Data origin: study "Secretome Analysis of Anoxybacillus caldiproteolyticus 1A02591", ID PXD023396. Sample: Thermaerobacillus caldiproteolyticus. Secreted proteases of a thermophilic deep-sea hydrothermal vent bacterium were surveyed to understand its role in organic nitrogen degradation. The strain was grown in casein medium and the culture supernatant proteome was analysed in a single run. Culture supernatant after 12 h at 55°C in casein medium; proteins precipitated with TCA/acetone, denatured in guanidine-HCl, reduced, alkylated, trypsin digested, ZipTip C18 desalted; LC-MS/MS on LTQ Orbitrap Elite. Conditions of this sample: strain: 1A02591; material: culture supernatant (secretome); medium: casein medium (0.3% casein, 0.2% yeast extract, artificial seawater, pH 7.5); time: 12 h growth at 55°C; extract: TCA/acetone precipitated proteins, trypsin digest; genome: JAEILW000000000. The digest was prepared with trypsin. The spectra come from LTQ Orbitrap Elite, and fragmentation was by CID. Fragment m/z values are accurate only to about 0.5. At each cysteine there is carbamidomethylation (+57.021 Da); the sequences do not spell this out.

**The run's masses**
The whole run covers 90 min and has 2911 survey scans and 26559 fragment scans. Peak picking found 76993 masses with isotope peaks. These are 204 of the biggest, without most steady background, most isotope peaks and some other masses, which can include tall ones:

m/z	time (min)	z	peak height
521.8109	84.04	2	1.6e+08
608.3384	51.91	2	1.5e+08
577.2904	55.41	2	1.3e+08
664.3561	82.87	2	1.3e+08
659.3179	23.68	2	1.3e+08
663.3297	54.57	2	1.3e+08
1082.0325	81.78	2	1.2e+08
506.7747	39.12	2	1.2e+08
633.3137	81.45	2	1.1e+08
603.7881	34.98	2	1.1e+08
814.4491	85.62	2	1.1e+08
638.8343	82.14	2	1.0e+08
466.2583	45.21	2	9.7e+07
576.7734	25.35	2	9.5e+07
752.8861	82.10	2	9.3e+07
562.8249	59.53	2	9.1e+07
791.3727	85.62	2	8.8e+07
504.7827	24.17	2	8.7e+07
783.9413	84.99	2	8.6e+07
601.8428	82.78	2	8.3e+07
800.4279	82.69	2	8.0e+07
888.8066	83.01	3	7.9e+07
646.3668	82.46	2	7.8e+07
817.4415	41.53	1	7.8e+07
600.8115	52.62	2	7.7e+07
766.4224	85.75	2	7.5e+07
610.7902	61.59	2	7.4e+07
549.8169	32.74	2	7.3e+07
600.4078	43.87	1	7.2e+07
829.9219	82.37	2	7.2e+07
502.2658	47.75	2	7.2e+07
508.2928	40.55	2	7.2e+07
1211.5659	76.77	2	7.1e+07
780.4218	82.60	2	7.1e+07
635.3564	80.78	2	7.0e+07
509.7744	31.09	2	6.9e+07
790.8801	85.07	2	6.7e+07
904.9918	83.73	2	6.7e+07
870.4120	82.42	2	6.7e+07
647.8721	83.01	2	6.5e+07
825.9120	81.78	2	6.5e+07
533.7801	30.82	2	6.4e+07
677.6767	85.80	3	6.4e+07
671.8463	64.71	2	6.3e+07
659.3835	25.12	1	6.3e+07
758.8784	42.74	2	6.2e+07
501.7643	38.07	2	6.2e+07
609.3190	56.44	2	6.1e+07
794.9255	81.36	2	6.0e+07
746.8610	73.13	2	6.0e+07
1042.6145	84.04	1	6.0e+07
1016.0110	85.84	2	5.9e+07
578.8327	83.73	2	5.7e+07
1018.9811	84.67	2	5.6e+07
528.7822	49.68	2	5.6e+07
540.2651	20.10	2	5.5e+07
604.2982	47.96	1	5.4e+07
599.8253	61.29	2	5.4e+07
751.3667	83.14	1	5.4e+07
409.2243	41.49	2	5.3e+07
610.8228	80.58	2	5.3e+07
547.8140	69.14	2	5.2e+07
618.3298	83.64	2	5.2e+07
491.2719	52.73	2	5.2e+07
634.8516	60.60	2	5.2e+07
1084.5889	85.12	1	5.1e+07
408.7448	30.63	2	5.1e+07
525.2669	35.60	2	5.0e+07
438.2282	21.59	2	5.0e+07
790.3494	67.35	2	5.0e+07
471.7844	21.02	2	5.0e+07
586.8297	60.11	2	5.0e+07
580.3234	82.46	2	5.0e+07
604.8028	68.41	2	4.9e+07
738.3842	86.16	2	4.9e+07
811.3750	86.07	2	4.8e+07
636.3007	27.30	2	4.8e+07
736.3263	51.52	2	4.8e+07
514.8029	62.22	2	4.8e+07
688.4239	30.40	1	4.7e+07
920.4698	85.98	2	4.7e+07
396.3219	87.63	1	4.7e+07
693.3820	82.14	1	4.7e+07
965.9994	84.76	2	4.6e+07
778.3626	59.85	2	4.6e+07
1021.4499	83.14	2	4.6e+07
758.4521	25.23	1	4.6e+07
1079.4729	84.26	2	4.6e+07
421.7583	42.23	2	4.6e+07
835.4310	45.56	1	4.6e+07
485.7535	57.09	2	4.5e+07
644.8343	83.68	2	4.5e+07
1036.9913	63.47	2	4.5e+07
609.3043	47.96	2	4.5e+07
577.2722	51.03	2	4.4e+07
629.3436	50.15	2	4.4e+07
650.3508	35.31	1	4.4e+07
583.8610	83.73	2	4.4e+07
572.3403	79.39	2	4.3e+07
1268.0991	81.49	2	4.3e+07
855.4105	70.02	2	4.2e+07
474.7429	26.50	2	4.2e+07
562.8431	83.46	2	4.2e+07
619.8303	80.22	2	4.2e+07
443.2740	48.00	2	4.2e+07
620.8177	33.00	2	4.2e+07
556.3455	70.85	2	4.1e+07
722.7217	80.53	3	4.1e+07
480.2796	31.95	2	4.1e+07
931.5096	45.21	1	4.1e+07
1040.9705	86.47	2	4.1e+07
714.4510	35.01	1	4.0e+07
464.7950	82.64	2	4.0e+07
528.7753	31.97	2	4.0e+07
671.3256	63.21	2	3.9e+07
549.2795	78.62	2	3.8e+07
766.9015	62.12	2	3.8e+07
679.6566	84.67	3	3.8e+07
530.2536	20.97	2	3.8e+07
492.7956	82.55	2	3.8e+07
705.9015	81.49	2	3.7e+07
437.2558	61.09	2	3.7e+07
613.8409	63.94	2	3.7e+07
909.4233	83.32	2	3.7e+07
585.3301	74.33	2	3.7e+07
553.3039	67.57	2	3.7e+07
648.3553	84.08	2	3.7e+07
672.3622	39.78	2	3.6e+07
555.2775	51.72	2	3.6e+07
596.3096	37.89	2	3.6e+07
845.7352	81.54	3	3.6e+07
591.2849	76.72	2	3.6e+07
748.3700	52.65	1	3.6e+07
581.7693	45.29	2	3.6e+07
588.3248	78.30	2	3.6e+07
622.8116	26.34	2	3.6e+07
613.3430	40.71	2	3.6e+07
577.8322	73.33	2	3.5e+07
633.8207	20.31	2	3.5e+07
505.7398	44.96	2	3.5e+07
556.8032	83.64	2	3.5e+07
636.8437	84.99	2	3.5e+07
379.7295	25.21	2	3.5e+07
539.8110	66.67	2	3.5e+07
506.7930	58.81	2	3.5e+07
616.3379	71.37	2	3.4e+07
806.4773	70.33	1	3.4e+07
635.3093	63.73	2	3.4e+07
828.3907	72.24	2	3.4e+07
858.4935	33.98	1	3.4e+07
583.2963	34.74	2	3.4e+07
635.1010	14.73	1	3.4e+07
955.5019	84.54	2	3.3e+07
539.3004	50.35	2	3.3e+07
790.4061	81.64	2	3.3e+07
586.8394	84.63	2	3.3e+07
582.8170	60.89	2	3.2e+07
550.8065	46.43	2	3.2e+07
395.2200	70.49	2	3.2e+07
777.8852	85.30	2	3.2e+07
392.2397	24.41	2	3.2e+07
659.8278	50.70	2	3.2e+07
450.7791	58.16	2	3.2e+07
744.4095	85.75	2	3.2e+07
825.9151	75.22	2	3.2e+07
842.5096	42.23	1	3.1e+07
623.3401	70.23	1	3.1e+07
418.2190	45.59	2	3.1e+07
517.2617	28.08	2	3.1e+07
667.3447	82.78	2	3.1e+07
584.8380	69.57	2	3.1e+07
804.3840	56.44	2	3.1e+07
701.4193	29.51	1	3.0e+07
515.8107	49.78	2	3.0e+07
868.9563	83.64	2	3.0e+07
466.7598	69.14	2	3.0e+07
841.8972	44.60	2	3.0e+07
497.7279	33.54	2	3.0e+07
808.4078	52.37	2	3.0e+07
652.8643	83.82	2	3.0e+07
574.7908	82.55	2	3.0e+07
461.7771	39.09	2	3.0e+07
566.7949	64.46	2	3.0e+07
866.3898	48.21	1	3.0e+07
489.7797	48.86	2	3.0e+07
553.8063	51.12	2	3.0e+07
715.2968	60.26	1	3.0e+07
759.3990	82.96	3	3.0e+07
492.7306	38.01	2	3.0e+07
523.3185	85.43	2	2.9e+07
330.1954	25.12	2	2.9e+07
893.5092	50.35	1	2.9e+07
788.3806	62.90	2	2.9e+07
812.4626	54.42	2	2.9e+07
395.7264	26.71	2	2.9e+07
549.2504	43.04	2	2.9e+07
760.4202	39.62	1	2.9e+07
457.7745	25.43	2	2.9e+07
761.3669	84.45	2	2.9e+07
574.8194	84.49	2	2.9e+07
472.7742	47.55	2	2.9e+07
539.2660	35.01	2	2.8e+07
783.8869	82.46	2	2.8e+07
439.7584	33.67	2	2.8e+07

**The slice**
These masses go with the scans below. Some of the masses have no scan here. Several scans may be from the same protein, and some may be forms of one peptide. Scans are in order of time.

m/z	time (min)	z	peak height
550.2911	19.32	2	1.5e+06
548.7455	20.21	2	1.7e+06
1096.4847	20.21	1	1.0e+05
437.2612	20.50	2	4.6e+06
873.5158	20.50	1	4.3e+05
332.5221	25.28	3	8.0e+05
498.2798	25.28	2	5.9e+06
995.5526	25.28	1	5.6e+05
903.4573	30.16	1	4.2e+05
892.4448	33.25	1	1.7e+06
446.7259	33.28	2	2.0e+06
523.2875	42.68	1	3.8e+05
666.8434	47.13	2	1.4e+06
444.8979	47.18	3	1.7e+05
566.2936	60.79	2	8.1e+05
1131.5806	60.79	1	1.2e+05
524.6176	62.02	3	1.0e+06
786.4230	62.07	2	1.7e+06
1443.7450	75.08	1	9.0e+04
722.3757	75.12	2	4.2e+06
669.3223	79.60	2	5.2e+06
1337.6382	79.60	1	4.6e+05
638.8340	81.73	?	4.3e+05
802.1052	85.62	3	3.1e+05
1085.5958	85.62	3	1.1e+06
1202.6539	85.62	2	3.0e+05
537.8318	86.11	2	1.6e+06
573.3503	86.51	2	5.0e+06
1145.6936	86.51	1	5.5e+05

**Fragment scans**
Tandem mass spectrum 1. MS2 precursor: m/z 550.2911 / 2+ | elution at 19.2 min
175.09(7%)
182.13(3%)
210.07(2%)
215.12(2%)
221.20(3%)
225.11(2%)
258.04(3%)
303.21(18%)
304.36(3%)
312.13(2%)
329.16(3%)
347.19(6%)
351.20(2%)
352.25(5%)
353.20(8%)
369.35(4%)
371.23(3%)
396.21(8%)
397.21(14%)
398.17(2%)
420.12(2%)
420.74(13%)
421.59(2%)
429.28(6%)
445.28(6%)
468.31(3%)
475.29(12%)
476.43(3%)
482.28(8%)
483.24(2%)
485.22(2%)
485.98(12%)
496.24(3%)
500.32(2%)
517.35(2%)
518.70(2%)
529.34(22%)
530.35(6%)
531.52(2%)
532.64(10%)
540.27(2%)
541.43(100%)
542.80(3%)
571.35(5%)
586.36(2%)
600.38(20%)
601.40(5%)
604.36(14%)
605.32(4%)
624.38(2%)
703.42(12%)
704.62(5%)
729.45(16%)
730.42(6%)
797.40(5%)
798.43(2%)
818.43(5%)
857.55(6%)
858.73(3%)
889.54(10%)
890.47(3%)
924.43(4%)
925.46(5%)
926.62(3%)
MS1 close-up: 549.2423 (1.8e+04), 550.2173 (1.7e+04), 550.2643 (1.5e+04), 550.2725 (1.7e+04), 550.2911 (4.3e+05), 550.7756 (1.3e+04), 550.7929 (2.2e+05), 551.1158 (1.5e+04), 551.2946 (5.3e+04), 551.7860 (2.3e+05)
Best hit: ELQEAPEKR, probability 99%
Peak labels: 175.09: y(1), 215.12: a(2), 225.11: b(2)-H2O, 303.21: y(2), 353.20: b(3)-H2O, 371.23: b(3), 429.28: y(7)++, 482.28: b(4)-H2O, 485.98: y(8)++, 500.32: b(4), 529.34: y(4), 530.35: y(4) M+1, 541.43: prec-H2O++, 571.35: b(5), 600.38: y(5), 601.40: y(5) M+1, 729.45: y(6), 730.42: y(6) M+1, 797.40: b(7), 798.43: b(7) M+1, 857.55: y(7), 858.73: y(7) M+1, 925.46: b(8), 926.62: b(8) M+1

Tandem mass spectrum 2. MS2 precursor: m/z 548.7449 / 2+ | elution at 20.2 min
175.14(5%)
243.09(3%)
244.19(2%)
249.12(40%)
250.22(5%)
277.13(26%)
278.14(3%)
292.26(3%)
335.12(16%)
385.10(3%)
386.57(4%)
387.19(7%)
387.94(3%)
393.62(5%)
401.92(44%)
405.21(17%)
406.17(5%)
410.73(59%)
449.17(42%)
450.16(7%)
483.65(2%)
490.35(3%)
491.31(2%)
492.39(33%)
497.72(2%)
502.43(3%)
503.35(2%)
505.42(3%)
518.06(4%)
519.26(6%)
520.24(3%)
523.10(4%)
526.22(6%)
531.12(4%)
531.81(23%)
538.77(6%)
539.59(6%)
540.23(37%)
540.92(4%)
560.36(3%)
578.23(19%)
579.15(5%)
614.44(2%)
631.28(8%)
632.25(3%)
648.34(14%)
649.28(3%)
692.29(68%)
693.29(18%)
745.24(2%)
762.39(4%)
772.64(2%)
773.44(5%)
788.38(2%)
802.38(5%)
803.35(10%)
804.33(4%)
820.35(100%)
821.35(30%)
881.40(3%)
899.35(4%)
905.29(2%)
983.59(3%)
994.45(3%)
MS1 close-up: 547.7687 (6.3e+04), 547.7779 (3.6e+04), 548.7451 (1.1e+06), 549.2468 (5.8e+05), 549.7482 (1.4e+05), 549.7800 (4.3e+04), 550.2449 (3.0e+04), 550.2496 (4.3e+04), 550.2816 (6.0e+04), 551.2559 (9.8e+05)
Best hit: LYQNENCR, probability 99%
Peak labels: 175.14: y(1), 249.12: a(2), 277.13: b(2), 335.12: y(2), 387.19: b(3)-H2O, 405.21: b(3), 406.17: b(3) M+1, 410.73: y(6)++, 449.17: y(3), 450.16: y(3) M+1, 492.39: y(7)++, 519.26: b(4), 540.23: prec-H2O++, 578.23: y(4), 579.15: y(4) M+1, 631.28: b(5)-NH3, 632.25: b(5)-NH3 M+1, 648.34: b(5), 649.28: b(5) M+1, 692.29: y(5), 693.29: y(5) M+1, 745.24: b(6)-NH3, 762.39: b(6), 802.38: y(6)-H2O, 803.35: y(6)-NH3, 804.33: y(6)-NH3 M+1, 820.35: y(6), 821.35: y(6) M+1, 905.29: b(7)-NH3

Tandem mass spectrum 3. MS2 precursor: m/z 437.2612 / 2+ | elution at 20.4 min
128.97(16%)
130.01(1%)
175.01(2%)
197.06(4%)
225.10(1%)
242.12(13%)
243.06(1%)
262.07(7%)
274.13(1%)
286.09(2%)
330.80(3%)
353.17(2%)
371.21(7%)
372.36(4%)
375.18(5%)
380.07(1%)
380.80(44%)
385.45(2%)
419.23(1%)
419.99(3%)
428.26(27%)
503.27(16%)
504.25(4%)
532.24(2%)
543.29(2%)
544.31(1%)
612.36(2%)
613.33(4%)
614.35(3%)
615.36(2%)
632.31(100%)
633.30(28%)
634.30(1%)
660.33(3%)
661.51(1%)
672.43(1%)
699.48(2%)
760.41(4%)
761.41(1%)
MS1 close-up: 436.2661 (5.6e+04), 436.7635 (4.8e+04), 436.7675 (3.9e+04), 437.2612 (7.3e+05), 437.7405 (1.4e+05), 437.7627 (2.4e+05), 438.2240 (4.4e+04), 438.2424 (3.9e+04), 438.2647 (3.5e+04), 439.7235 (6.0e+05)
Best hit: IKEQLSR, probability 99%
Peak labels: 242.12: b(2), 262.07: y(2), 353.17: b(3)-H2O, 371.21: b(3), 375.18: y(3), 380.80: y(6)++, 428.26: prec-H2O++, 503.27: y(4), 504.25: y(4) M+1, 612.36: b(5), 632.31: y(5), 633.30: y(5) M+1, 760.41: y(6), 761.41: y(6) M+1

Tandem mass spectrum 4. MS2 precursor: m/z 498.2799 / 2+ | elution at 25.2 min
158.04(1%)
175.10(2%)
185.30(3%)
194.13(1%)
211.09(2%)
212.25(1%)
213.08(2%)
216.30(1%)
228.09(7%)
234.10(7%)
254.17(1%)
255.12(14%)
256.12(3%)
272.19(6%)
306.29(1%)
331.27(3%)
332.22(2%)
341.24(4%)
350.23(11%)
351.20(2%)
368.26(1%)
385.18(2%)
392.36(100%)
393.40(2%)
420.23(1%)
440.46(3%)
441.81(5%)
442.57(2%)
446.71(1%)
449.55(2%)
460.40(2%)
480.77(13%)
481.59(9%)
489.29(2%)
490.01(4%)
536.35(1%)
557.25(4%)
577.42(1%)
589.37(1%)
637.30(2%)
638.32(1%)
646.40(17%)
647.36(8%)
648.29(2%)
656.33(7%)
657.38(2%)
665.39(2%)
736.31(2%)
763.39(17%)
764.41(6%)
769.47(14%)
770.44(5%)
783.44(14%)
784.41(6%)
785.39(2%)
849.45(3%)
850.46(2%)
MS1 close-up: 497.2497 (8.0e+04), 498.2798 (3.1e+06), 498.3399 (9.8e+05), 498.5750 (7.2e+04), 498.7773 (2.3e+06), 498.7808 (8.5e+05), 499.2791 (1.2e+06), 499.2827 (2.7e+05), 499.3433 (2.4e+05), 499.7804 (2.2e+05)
Best hit: LVHGEEALK, probability 99%
Peak labels: 185.30: a(2), 213.08: b(2), 331.27: y(3), 350.23: b(3), 351.20: b(3) M+1, 392.36: y(7)++, 441.81: y(8)++, 646.40: y(6), 665.39: b(6), 783.44: y(7), 784.41: y(7) M+1, 849.45: b(8), 850.46: b(8) M+1

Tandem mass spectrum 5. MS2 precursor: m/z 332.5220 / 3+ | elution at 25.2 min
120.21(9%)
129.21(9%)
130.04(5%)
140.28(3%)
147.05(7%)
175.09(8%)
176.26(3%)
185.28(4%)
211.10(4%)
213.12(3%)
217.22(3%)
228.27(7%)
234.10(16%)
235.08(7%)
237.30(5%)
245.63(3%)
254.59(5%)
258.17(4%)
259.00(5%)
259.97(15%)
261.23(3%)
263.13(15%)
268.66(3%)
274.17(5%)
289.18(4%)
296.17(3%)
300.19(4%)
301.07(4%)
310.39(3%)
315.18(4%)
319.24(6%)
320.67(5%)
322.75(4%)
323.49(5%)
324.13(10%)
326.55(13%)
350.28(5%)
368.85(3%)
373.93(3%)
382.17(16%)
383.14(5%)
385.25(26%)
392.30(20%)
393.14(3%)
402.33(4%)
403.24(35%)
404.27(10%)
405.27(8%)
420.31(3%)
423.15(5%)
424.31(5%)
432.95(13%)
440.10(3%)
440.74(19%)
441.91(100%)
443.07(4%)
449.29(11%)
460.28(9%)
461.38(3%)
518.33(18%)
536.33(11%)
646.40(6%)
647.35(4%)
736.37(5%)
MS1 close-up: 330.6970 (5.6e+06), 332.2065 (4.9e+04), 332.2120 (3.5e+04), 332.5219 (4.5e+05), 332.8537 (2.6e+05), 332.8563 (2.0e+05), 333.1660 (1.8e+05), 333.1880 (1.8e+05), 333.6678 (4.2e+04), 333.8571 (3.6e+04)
The same neutral mass as scan 4, in a different charge state and at about the same time. Shared peaks include scan 4's b(2), b(3), y(6), y(7)++ and y(8)++.
Best hit: LVHGEEALK, probability 98%
Peak labels: 129.21: y(1)-H2O, 147.05: y(1), 213.12: b(2), 259.97: y(2) or b(5)-H2O++, 324.13: y(6)++ or b(6)-H2O++, 326.55: prec-H2O+++, 350.28: b(3), 392.30: y(7)++, 432.95: y(8)-H2O++, 441.91: y(8)++, 460.28: y(4), 461.38: y(4) M+1, 518.33: b(5)-H2O, 536.33: b(5), 646.40: y(6), 736.37: b(7)

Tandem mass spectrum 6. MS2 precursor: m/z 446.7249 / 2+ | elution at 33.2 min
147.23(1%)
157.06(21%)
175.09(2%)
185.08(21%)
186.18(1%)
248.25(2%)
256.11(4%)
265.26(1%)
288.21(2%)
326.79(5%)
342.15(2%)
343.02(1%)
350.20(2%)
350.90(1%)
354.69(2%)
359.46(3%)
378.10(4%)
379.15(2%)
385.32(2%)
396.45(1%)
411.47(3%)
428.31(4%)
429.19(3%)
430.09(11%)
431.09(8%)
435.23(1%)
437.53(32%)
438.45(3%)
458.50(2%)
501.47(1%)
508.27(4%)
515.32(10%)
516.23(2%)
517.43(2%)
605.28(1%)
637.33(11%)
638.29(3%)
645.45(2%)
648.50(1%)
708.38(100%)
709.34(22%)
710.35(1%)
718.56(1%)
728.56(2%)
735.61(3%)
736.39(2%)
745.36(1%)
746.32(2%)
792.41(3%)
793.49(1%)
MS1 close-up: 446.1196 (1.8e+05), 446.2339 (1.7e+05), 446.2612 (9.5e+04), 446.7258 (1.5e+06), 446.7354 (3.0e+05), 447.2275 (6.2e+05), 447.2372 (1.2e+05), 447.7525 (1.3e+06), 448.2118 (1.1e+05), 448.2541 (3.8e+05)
Best hit: ALAEEMTK, probability 99%
Peak labels: 157.06: a(2), 185.08: b(2), 256.11: b(3), 354.69: y(6)++, 437.53: prec-H2O++, 508.27: y(4), 637.33: y(5), 638.29: y(5) M+1, 708.38: y(6), 709.34: y(6) M+1, 746.32: b(7)

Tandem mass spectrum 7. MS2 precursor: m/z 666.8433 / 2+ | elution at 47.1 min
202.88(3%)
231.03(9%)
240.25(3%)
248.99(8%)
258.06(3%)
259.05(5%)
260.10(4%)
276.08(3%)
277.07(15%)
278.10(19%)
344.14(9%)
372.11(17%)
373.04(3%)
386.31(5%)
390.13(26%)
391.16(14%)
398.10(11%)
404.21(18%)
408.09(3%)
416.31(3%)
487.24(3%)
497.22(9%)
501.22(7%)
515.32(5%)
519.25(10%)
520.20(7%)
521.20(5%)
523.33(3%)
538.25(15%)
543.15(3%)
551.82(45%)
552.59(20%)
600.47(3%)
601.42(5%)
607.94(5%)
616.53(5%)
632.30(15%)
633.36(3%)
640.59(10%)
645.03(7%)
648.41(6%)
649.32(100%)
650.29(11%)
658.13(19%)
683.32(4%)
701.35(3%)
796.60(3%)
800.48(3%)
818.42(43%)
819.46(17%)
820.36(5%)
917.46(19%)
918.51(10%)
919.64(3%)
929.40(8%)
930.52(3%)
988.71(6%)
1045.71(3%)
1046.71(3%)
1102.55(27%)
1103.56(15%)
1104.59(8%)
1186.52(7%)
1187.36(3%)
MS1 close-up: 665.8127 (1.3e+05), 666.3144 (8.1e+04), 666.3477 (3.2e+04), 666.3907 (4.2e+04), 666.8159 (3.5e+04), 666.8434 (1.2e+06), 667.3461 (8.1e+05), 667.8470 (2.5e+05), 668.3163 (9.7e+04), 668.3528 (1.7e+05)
Best hit: TEGGAVWLDKEK, probability 99%
Peak labels: 231.03: b(2), 259.05: y(2)-NH3, 276.08: y(2), 398.10: b(5)-H2O, 404.21: y(3), 487.24: a(6), 497.22: b(6)-H2O, 501.22: y(4)-H2O, 515.32: b(6), 519.25: y(4), 523.33: y(9)++, 551.82: y(10)++, 632.30: y(5), 633.36: y(5) M+1, 658.13: prec-H2O++, 683.32: b(7)-H2O, 701.35: b(7), 800.48: y(6)-H2O, 818.42: y(6), 819.46: y(6) M+1, 917.46: y(7), 918.51: y(7) M+1, 929.40: b(9), 930.52: b(9) M+1, 1102.55: y(10), 1103.56: y(10) M+1, 1186.52: b(11), 1187.36: b(11) M+1

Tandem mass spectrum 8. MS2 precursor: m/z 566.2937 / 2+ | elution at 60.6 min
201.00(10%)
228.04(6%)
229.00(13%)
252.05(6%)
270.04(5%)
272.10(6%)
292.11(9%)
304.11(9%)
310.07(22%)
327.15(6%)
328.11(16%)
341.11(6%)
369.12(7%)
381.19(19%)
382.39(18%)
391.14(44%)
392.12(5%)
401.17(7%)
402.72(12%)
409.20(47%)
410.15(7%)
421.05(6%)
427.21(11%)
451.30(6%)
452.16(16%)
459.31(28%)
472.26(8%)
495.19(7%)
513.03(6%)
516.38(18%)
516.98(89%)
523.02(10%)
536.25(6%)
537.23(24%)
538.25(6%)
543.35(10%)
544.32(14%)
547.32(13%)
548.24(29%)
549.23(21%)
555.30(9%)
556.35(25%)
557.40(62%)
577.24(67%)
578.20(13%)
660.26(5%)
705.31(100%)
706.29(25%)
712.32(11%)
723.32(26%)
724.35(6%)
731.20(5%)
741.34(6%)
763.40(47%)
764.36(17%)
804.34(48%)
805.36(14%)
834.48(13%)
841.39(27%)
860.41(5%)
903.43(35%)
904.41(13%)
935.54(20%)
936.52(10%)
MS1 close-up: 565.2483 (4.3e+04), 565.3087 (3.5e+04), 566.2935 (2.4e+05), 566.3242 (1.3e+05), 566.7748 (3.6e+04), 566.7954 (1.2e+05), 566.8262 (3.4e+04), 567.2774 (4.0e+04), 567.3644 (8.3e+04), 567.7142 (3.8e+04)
Best hit: EVVVQWSER, probability 99%
Peak labels: 201.00: a(2), 229.00: b(2), 304.11: y(2), 310.07: b(3)-H2O, 328.11: b(3), 391.14: y(3), 392.12: y(3) M+1, 402.72: y(6)++, 409.20: b(4)-H2O, 410.15: b(4)-H2O M+1, 427.21: b(4), 452.16: y(7)++, 537.23: b(5)-H2O, 555.30: b(5), 557.40: prec-H2O++, 577.24: y(4), 578.20: y(4) M+1, 705.31: y(5), 706.29: y(5) M+1, 723.32: b(6)-H2O, 741.34: b(6), 804.34: y(6), 805.36: y(6) M+1, 903.43: y(7), 904.41: y(7) M+1

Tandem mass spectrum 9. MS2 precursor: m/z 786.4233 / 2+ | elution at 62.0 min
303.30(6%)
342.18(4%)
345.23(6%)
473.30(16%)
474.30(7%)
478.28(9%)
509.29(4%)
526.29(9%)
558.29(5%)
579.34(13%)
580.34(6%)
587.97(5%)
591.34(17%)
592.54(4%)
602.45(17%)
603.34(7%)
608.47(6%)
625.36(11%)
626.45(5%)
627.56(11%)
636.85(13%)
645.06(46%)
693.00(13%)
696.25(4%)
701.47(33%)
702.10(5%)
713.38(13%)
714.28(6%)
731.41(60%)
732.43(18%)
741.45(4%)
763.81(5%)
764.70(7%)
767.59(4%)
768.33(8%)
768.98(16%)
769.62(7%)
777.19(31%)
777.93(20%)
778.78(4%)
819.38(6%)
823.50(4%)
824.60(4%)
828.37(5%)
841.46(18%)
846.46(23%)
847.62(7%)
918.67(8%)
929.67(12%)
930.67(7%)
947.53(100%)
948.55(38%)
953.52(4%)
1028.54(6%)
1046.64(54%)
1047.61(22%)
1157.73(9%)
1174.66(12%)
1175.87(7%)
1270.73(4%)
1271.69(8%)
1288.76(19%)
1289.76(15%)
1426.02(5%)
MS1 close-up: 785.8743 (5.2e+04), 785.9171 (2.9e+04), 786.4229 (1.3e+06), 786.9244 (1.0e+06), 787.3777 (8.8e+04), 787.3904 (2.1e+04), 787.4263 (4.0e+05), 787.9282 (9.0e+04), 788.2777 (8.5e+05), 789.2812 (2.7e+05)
Best hit: GLINQVTDEEGLRK, probability 99%
Peak labels: 303.30: y(2), 473.30: y(4), 509.29: b(5)-NH3, 526.29: b(5), 587.97: y(10)++, 602.45: y(5), 603.34: y(5) M+1, 608.47: b(6)-NH3, 625.36: b(6), 626.45: b(6) M+1, 645.06: y(11)++, 701.47: y(12)++, 713.38: y(6)-H2O or b(13)++, 731.41: y(6), 732.43: y(6) M+1, 777.19: prec-H2O++, 823.50: b(8)-H2O, 828.37: y(7)-H2O, 841.46: b(8), 846.46: y(7), 847.62: y(7) M+1, 947.53: y(8), 948.55: y(8) M+1, 953.52: b(9)-NH3, 1028.54: y(9)-H2O, 1046.64: y(9), 1047.61: y(9) M+1, 1174.66: y(10), 1270.73: y(11)-H2O, 1271.69: y(11)-NH3, 1288.76: y(11), 1289.76: y(11) M+1

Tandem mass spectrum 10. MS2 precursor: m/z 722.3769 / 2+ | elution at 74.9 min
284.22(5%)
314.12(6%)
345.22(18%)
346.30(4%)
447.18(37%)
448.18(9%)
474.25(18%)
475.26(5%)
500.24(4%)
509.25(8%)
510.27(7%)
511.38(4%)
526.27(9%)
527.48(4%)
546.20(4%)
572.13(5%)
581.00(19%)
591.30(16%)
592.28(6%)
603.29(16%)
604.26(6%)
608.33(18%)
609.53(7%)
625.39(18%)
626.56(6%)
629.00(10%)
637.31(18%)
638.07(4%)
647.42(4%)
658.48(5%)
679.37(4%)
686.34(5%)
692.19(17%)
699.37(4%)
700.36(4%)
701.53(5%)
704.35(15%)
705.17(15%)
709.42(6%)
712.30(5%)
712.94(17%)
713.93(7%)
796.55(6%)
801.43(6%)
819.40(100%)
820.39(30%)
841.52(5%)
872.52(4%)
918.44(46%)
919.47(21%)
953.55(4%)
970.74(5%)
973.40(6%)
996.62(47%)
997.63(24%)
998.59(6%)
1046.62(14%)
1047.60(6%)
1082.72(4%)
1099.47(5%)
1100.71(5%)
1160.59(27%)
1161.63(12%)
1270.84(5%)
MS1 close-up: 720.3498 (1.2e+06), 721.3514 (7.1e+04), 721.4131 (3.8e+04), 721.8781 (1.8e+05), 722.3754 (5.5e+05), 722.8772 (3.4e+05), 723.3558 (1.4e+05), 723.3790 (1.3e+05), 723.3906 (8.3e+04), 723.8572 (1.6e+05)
Compared with scan 9, the neutral mass is about 128.09 Da lighter. The peaks in common include scan 9's b(5), b(6) and b(8). Moved by the same mass: that scan's y(4) to 345.22 (y(3) here), y(5) to 474.25 (y(4) here), y(6) to 603.29 (y(5) here), y(8) to 819.40 (y(7) here), y(9) to 918.44 (y(8) here).
Best hit: GLINQVTDEEGLR, probability 99%
Peak labels: 284.22: b(3), 345.22: y(3), 474.25: y(4), 475.26: y(4) M+1, 509.25: b(5)-NH3, 526.27: b(5), 581.00: y(10)++, 603.29: y(5), 604.26: y(5) M+1, 608.33: b(6)-NH3, 609.53: b(6)-NH3 M+1, 625.39: b(6), 626.56: b(6) M+1, 637.31: y(11)++, 700.36: y(6)-H2O, 709.42: b(7)-NH3, 801.43: y(7)-H2O, 819.40: y(7), 820.39: y(7) M+1, 841.52: b(8), 918.44: y(8), 919.47: y(8) M+1, 953.55: b(9)-NH3, 1046.62: y(9), 1047.60: y(9) M+1, 1099.47: b(10), 1160.59: y(10), 1161.63: y(10) M+1

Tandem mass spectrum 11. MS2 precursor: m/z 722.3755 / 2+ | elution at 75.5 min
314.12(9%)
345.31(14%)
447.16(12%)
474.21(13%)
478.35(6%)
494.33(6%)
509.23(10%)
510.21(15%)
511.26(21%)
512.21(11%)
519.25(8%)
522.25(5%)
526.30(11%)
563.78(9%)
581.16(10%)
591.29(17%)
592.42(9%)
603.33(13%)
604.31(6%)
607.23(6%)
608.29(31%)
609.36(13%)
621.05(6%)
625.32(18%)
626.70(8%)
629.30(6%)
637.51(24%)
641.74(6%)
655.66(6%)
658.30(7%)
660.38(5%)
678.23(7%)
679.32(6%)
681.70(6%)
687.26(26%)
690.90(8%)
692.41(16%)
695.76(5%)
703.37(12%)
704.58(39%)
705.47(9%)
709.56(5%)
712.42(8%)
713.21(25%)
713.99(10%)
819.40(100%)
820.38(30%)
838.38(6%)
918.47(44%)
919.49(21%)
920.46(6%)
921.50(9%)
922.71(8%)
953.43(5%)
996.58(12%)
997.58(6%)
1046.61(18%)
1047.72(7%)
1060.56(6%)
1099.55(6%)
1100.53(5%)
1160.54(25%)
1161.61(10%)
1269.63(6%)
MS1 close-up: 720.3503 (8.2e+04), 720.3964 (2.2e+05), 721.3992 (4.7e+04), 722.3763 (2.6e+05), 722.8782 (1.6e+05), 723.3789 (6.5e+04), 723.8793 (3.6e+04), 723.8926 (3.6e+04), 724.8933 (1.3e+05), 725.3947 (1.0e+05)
The same precursor as scan 10. The peaks in common include that scan's y(3), y(4), y(5), y(7), y(8), y(9), y(10) and y(11)++.
Best hit: GLINQVTDEEGLR, probability 99%
Peak labels: 345.31: y(3), 474.21: y(4), 509.23: b(5)-NH3, 526.30: b(5), 603.33: y(5), 604.31: y(5) M+1, 607.23: b(6)-H2O, 608.29: b(6)-NH3, 609.36: b(6)-NH3 M+1, 625.32: b(6), 637.51: y(11)++, 713.21: prec-H2O++, 819.40: y(7), 820.38: y(7) M+1, 918.47: y(8), 919.49: y(8) M+1, 953.43: b(9)-NH3, 1046.61: y(9), 1047.72: y(9) M+1, 1099.55: b(10), 1100.53: b(10) M+1, 1160.54: y(10), 1161.61: y(10) M+1, 1269.63: b(12)

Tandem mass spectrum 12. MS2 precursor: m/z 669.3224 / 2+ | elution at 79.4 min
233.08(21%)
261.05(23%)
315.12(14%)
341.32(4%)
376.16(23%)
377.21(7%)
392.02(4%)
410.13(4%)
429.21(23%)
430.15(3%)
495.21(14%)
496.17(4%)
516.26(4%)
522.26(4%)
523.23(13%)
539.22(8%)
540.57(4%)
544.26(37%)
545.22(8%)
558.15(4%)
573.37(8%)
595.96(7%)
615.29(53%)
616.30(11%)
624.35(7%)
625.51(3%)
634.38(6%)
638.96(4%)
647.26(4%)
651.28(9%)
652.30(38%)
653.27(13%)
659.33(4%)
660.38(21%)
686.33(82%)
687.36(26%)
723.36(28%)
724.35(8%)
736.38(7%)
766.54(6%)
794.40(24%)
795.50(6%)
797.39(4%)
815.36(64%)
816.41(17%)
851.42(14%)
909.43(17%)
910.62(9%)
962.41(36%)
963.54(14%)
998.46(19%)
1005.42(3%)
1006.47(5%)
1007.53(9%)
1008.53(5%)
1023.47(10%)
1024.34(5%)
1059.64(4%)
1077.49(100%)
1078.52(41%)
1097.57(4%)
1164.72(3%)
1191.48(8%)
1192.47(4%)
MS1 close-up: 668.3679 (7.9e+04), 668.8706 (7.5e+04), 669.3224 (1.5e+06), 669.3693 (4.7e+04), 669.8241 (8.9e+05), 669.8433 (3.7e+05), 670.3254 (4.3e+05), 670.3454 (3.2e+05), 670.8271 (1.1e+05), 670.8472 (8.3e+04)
Best hit: FLDFEAADNPAK, probability 99%
Peak labels: 233.08: a(2), 261.05: b(2), 315.12: y(3), 376.16: b(3), 377.21: b(3) M+1, 429.21: y(4), 430.15: y(4) M+1, 495.21: a(4), 523.23: b(4), 539.22: y(10)++, 544.26: y(5), 545.22: y(5) M+1, 595.96: y(11)++, 615.29: y(6), 616.30: y(6) M+1, 624.35: a(5), 634.38: b(5)-H2O, 652.30: b(5), 653.27: b(5) M+1, 660.38: prec-H2O++, 686.33: y(7), 687.36: y(7) M+1, 723.36: b(6), 724.35: b(6) M+1, 794.40: b(7), 795.50: b(7) M+1, 797.39: y(8)-H2O, 815.36: y(8), 816.41: y(8) M+1, 909.43: b(8), 910.62: b(8) M+1, 962.41: y(9), 963.54: y(9) M+1, 1005.42: b(9)-H2O, 1006.47: b(9)-NH3, 1023.47: b(9), 1024.34: b(9) M+1, 1077.49: y(10), 1078.52: y(10) M+1, 1191.48: b(11), 1192.47: b(11) M+1

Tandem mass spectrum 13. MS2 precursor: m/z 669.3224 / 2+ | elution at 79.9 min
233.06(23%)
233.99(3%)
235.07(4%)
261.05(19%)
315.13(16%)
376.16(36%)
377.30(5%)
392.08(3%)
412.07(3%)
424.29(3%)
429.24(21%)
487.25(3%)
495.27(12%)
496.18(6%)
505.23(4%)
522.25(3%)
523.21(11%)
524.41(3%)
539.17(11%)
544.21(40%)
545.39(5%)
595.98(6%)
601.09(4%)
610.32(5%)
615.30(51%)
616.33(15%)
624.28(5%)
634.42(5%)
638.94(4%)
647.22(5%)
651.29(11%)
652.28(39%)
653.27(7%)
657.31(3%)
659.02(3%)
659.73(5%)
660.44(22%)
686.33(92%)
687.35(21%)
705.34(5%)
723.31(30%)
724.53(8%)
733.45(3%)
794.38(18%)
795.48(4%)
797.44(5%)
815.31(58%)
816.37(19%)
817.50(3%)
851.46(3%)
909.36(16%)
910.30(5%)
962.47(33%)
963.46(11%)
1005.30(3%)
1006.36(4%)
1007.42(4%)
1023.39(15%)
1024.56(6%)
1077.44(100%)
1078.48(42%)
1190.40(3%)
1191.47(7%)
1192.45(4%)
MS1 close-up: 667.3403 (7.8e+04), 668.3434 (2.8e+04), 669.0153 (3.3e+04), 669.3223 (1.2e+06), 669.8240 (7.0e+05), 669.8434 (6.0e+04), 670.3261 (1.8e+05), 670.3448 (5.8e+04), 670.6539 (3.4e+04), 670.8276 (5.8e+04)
Same precursor as scan 12. The peaks in common include scan 12's y(4), y(5), y(6), y(7), y(8), y(9), y(10) and y(10)++.
Best hit: FLDFEAADNPAK, probability 99%
Peak labels: 233.06: a(2), 261.05: b(2), 315.13: y(3), 376.16: b(3), 377.30: b(3) M+1, 429.24: y(4), 495.27: a(4), 505.23: b(4)-H2O, 523.21: b(4), 539.17: y(10)++, 544.21: y(5), 545.39: y(5) M+1, 615.30: y(6), 616.33: y(6) M+1, 624.28: a(5), 652.28: b(5), 653.27: b(5) M+1, 660.44: prec-H2O++, 686.33: y(7), 687.35: y(7) M+1, 705.34: b(6)-H2O, 723.31: b(6), 794.38: b(7), 795.48: b(7) M+1, 797.44: y(8)-H2O, 815.31: y(8), 816.37: y(8) M+1, 909.36: b(8), 910.30: b(8) M+1, 962.47: y(9), 963.46: y(9) M+1, 1005.30: b(9)-H2O, 1006.36: b(9)-NH3, 1023.39: b(9), 1024.56: b(9) M+1, 1077.44: y(10), 1078.48: y(10) M+1, 1191.47: b(11), 1192.45: b(11) M+1

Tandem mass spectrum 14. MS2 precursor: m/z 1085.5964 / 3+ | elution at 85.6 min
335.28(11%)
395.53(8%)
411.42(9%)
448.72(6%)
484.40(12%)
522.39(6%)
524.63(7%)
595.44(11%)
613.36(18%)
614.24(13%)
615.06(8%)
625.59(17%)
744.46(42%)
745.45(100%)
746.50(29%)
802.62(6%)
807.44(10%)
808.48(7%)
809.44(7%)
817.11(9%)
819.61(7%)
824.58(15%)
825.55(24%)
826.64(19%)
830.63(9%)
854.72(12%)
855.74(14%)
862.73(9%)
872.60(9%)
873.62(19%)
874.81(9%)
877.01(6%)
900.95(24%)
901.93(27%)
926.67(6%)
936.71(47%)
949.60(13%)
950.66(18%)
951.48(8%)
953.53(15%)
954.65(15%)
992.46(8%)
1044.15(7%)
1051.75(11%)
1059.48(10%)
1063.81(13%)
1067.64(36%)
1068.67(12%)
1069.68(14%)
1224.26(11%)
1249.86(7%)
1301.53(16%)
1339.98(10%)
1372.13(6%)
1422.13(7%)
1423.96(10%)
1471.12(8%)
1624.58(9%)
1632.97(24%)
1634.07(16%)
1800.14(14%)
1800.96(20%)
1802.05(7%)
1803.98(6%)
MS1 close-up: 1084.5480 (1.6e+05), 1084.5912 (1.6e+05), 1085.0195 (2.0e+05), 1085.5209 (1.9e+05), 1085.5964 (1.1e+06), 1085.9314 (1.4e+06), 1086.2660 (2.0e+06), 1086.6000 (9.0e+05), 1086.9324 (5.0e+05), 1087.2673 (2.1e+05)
Best hit: none found

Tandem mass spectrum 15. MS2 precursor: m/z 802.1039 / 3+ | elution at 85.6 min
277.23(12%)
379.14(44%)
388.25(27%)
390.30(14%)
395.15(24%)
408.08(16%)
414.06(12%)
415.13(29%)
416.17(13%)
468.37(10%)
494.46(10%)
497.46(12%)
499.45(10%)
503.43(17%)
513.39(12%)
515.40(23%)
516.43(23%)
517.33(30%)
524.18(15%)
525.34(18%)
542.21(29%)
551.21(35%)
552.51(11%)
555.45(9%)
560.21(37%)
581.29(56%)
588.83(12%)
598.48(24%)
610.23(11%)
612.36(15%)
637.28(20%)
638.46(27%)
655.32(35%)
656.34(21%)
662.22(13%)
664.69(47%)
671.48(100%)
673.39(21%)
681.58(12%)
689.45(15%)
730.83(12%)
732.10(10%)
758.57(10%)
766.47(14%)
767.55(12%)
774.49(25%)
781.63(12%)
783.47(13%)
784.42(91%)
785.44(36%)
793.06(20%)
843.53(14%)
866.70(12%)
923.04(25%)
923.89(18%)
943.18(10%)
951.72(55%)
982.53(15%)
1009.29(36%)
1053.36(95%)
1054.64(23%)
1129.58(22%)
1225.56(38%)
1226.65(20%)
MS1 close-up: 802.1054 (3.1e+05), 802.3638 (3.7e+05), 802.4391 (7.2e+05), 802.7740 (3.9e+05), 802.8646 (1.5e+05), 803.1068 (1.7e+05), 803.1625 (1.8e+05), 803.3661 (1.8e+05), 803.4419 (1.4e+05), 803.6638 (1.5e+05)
Best hit: FQLAGHQPIALVGGATGLIGDPSGK, probability 90%
Peak labels: 388.25: y(4), 503.43: y(5), 517.33: b(5), 542.21: y(6)-H2O, 560.21: y(6), 588.83: b(11)++, 637.28: b(6)-NH3, 638.46: b(12)++, 671.48: y(15)++, 673.39: y(7), 730.83: b(15)++, 781.63: b(16)++, 843.53: y(9), 866.70: b(18)++, 923.04: b(19)++, 951.72: b(20)++, 1009.29: b(21)++, 1129.58: y(13) or b(24)++

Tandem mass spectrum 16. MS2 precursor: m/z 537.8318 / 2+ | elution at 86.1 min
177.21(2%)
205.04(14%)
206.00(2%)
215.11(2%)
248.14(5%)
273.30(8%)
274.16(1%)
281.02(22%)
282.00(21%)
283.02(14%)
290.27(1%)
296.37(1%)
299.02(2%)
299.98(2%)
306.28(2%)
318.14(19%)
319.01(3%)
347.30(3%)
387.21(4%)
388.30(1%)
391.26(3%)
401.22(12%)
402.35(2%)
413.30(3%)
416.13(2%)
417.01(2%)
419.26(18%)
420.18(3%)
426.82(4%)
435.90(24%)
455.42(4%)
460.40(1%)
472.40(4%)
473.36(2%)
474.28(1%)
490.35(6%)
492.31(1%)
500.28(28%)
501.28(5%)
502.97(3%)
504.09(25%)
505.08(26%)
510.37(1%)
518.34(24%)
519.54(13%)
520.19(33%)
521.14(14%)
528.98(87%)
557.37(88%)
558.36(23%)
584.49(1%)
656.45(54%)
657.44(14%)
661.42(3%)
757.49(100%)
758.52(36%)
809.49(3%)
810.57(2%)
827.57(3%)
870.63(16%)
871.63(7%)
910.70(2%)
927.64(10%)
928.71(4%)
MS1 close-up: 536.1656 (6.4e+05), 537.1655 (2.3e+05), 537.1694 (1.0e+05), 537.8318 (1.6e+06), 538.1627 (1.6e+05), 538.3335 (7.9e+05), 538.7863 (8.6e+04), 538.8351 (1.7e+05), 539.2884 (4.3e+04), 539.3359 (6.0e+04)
Best hit: FGLTVPLVTK, probability 99%
Peak labels: 177.21: a(2), 205.04: b(2), 248.14: y(2), 318.14: b(3), 347.30: y(3), 391.26: a(4), 401.22: b(4)-H2O, 402.35: b(4)-H2O M+1, 419.26: b(4), 420.18: b(4) M+1, 435.90: y(8)++, 460.40: y(4), 490.35: a(5), 500.28: b(5)-H2O, 501.28: b(5)-H2O M+1, 518.34: b(5), 528.98: prec-H2O++, 557.37: y(5), 558.36: y(5) M+1, 656.45: y(6), 657.44: y(6) M+1, 757.49: y(7), 758.52: y(7) M+1, 809.49: b(8)-H2O, 827.57: b(8), 870.63: y(8), 871.63: y(8) M+1, 927.64: y(9)

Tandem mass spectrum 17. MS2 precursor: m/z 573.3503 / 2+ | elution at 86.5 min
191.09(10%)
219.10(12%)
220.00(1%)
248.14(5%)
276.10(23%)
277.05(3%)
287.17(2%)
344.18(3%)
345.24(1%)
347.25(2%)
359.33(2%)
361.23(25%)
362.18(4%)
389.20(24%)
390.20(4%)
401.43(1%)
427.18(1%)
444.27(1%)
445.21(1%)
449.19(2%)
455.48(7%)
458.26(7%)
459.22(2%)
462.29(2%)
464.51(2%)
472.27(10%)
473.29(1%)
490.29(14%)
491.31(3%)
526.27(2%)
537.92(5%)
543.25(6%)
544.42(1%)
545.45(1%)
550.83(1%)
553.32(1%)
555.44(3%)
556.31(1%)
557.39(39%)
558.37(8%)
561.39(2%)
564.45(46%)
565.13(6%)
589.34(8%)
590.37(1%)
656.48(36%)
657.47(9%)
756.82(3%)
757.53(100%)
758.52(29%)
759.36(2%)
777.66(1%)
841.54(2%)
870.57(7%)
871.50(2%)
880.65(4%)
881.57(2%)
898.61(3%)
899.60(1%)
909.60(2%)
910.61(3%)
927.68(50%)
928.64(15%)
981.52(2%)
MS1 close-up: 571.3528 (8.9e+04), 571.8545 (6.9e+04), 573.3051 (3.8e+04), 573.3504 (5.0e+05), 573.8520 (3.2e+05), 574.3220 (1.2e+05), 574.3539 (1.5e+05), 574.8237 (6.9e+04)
Relative to scan 16, this peptide measures about 71.04 Da heavier. The peaks in common include that scan's y(5), y(6), y(7) and y(9). Shifted by that mass: that scan's b(2) to 276.10 (b(3) here), b(3) to 389.20 (b(4) here), b(4) to 490.29 (b(5) here), b(5) to 589.34 (b(6) here), b(8) to 898.61 (b(9) here).
Best hit: AFGLTVPLVTK, probability 99%
Peak labels: 191.09: a(2), 219.10: b(2), 276.10: b(3), 361.23: a(4), 389.20: b(4), 390.20: b(4) M+1, 462.29: a(5), 472.27: b(5)-H2O, 473.29: b(5)-H2O M+1, 490.29: b(5), 491.31: b(5) M+1, 537.92: y(10)++, 557.39: y(5), 558.37: y(5) M+1, 561.39: a(6), 564.45: prec-H2O++, 589.34: b(6), 590.37: b(6) M+1, 656.48: y(6), 657.47: y(6) M+1, 757.53: y(7), 758.52: y(7) M+1, 880.65: b(9)-H2O, 881.57: b(9)-H2O M+1, 898.61: b(9), 899.60: b(9) M+1, 909.60: y(9)-H2O, 910.61: y(9)-NH3, 927.68: y(9), 928.64: y(9) M+1

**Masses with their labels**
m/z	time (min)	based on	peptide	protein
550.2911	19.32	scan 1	ELQEAPEKR	tyrS
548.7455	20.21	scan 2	LYQNENCR	tyrS
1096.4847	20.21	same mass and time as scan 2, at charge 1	LYQNENCR	tyrS
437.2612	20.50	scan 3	IKEQLSR	tyrS
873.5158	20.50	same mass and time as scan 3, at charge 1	IKEQLSR	tyrS
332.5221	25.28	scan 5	LVHGEEALK	tyrS
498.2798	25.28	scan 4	LVHGEEALK	tyrS
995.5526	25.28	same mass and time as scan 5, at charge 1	LVHGEEALK	tyrS
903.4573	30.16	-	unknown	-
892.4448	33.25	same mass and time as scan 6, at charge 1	ALAEEMTK	tyrS
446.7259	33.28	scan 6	ALAEEMTK	tyrS
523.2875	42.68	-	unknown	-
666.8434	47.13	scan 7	TEGGAVWLDKEK	tyrS
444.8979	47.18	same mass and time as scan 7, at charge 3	TEGGAVWLDKEK	tyrS
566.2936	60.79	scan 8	EVVVQWSER	tyrS
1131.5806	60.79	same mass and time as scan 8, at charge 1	EVVVQWSER	tyrS
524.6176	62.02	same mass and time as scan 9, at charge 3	GLINQVTDEEGLRK	tyrS
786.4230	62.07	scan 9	GLINQVTDEEGLRK	tyrS
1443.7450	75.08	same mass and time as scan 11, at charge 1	GLINQVTDEEGLR	tyrS
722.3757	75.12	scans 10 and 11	GLINQVTDEEGLR	tyrS
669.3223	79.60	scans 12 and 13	FLDFEAADNPAK	tyrS
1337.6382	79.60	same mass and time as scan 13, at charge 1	FLDFEAADNPAK	tyrS
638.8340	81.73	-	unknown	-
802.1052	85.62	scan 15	FQLAGHQPIALVGGATGLIGDPSGK	tyrS
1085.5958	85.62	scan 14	unknown	-
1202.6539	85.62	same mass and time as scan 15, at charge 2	FQLAGHQPIALVGGATGLIGDPSGK	tyrS
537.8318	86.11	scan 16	FGLTVPLVTK	tyrS
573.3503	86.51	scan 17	AFGLTVPLVTK	tyrS
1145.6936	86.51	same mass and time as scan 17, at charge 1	AFGLTVPLVTK	tyrS

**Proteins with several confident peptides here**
- Scans 1, 2, 3, 4, 5, 6, 7, 8, 9, 10, 11, 12, 13, 15, 16 and 17: 13 peptides of Tyrosine--tRNA ligase (tyrS, A0A7V9Z4E0, Thermaerobacillus caldiproteolyticus). These scans cover residues 33-46, 80-104, 114-141, 202-209, 237-247, 256-267, 306-314 and 319-335 of its 441 residues.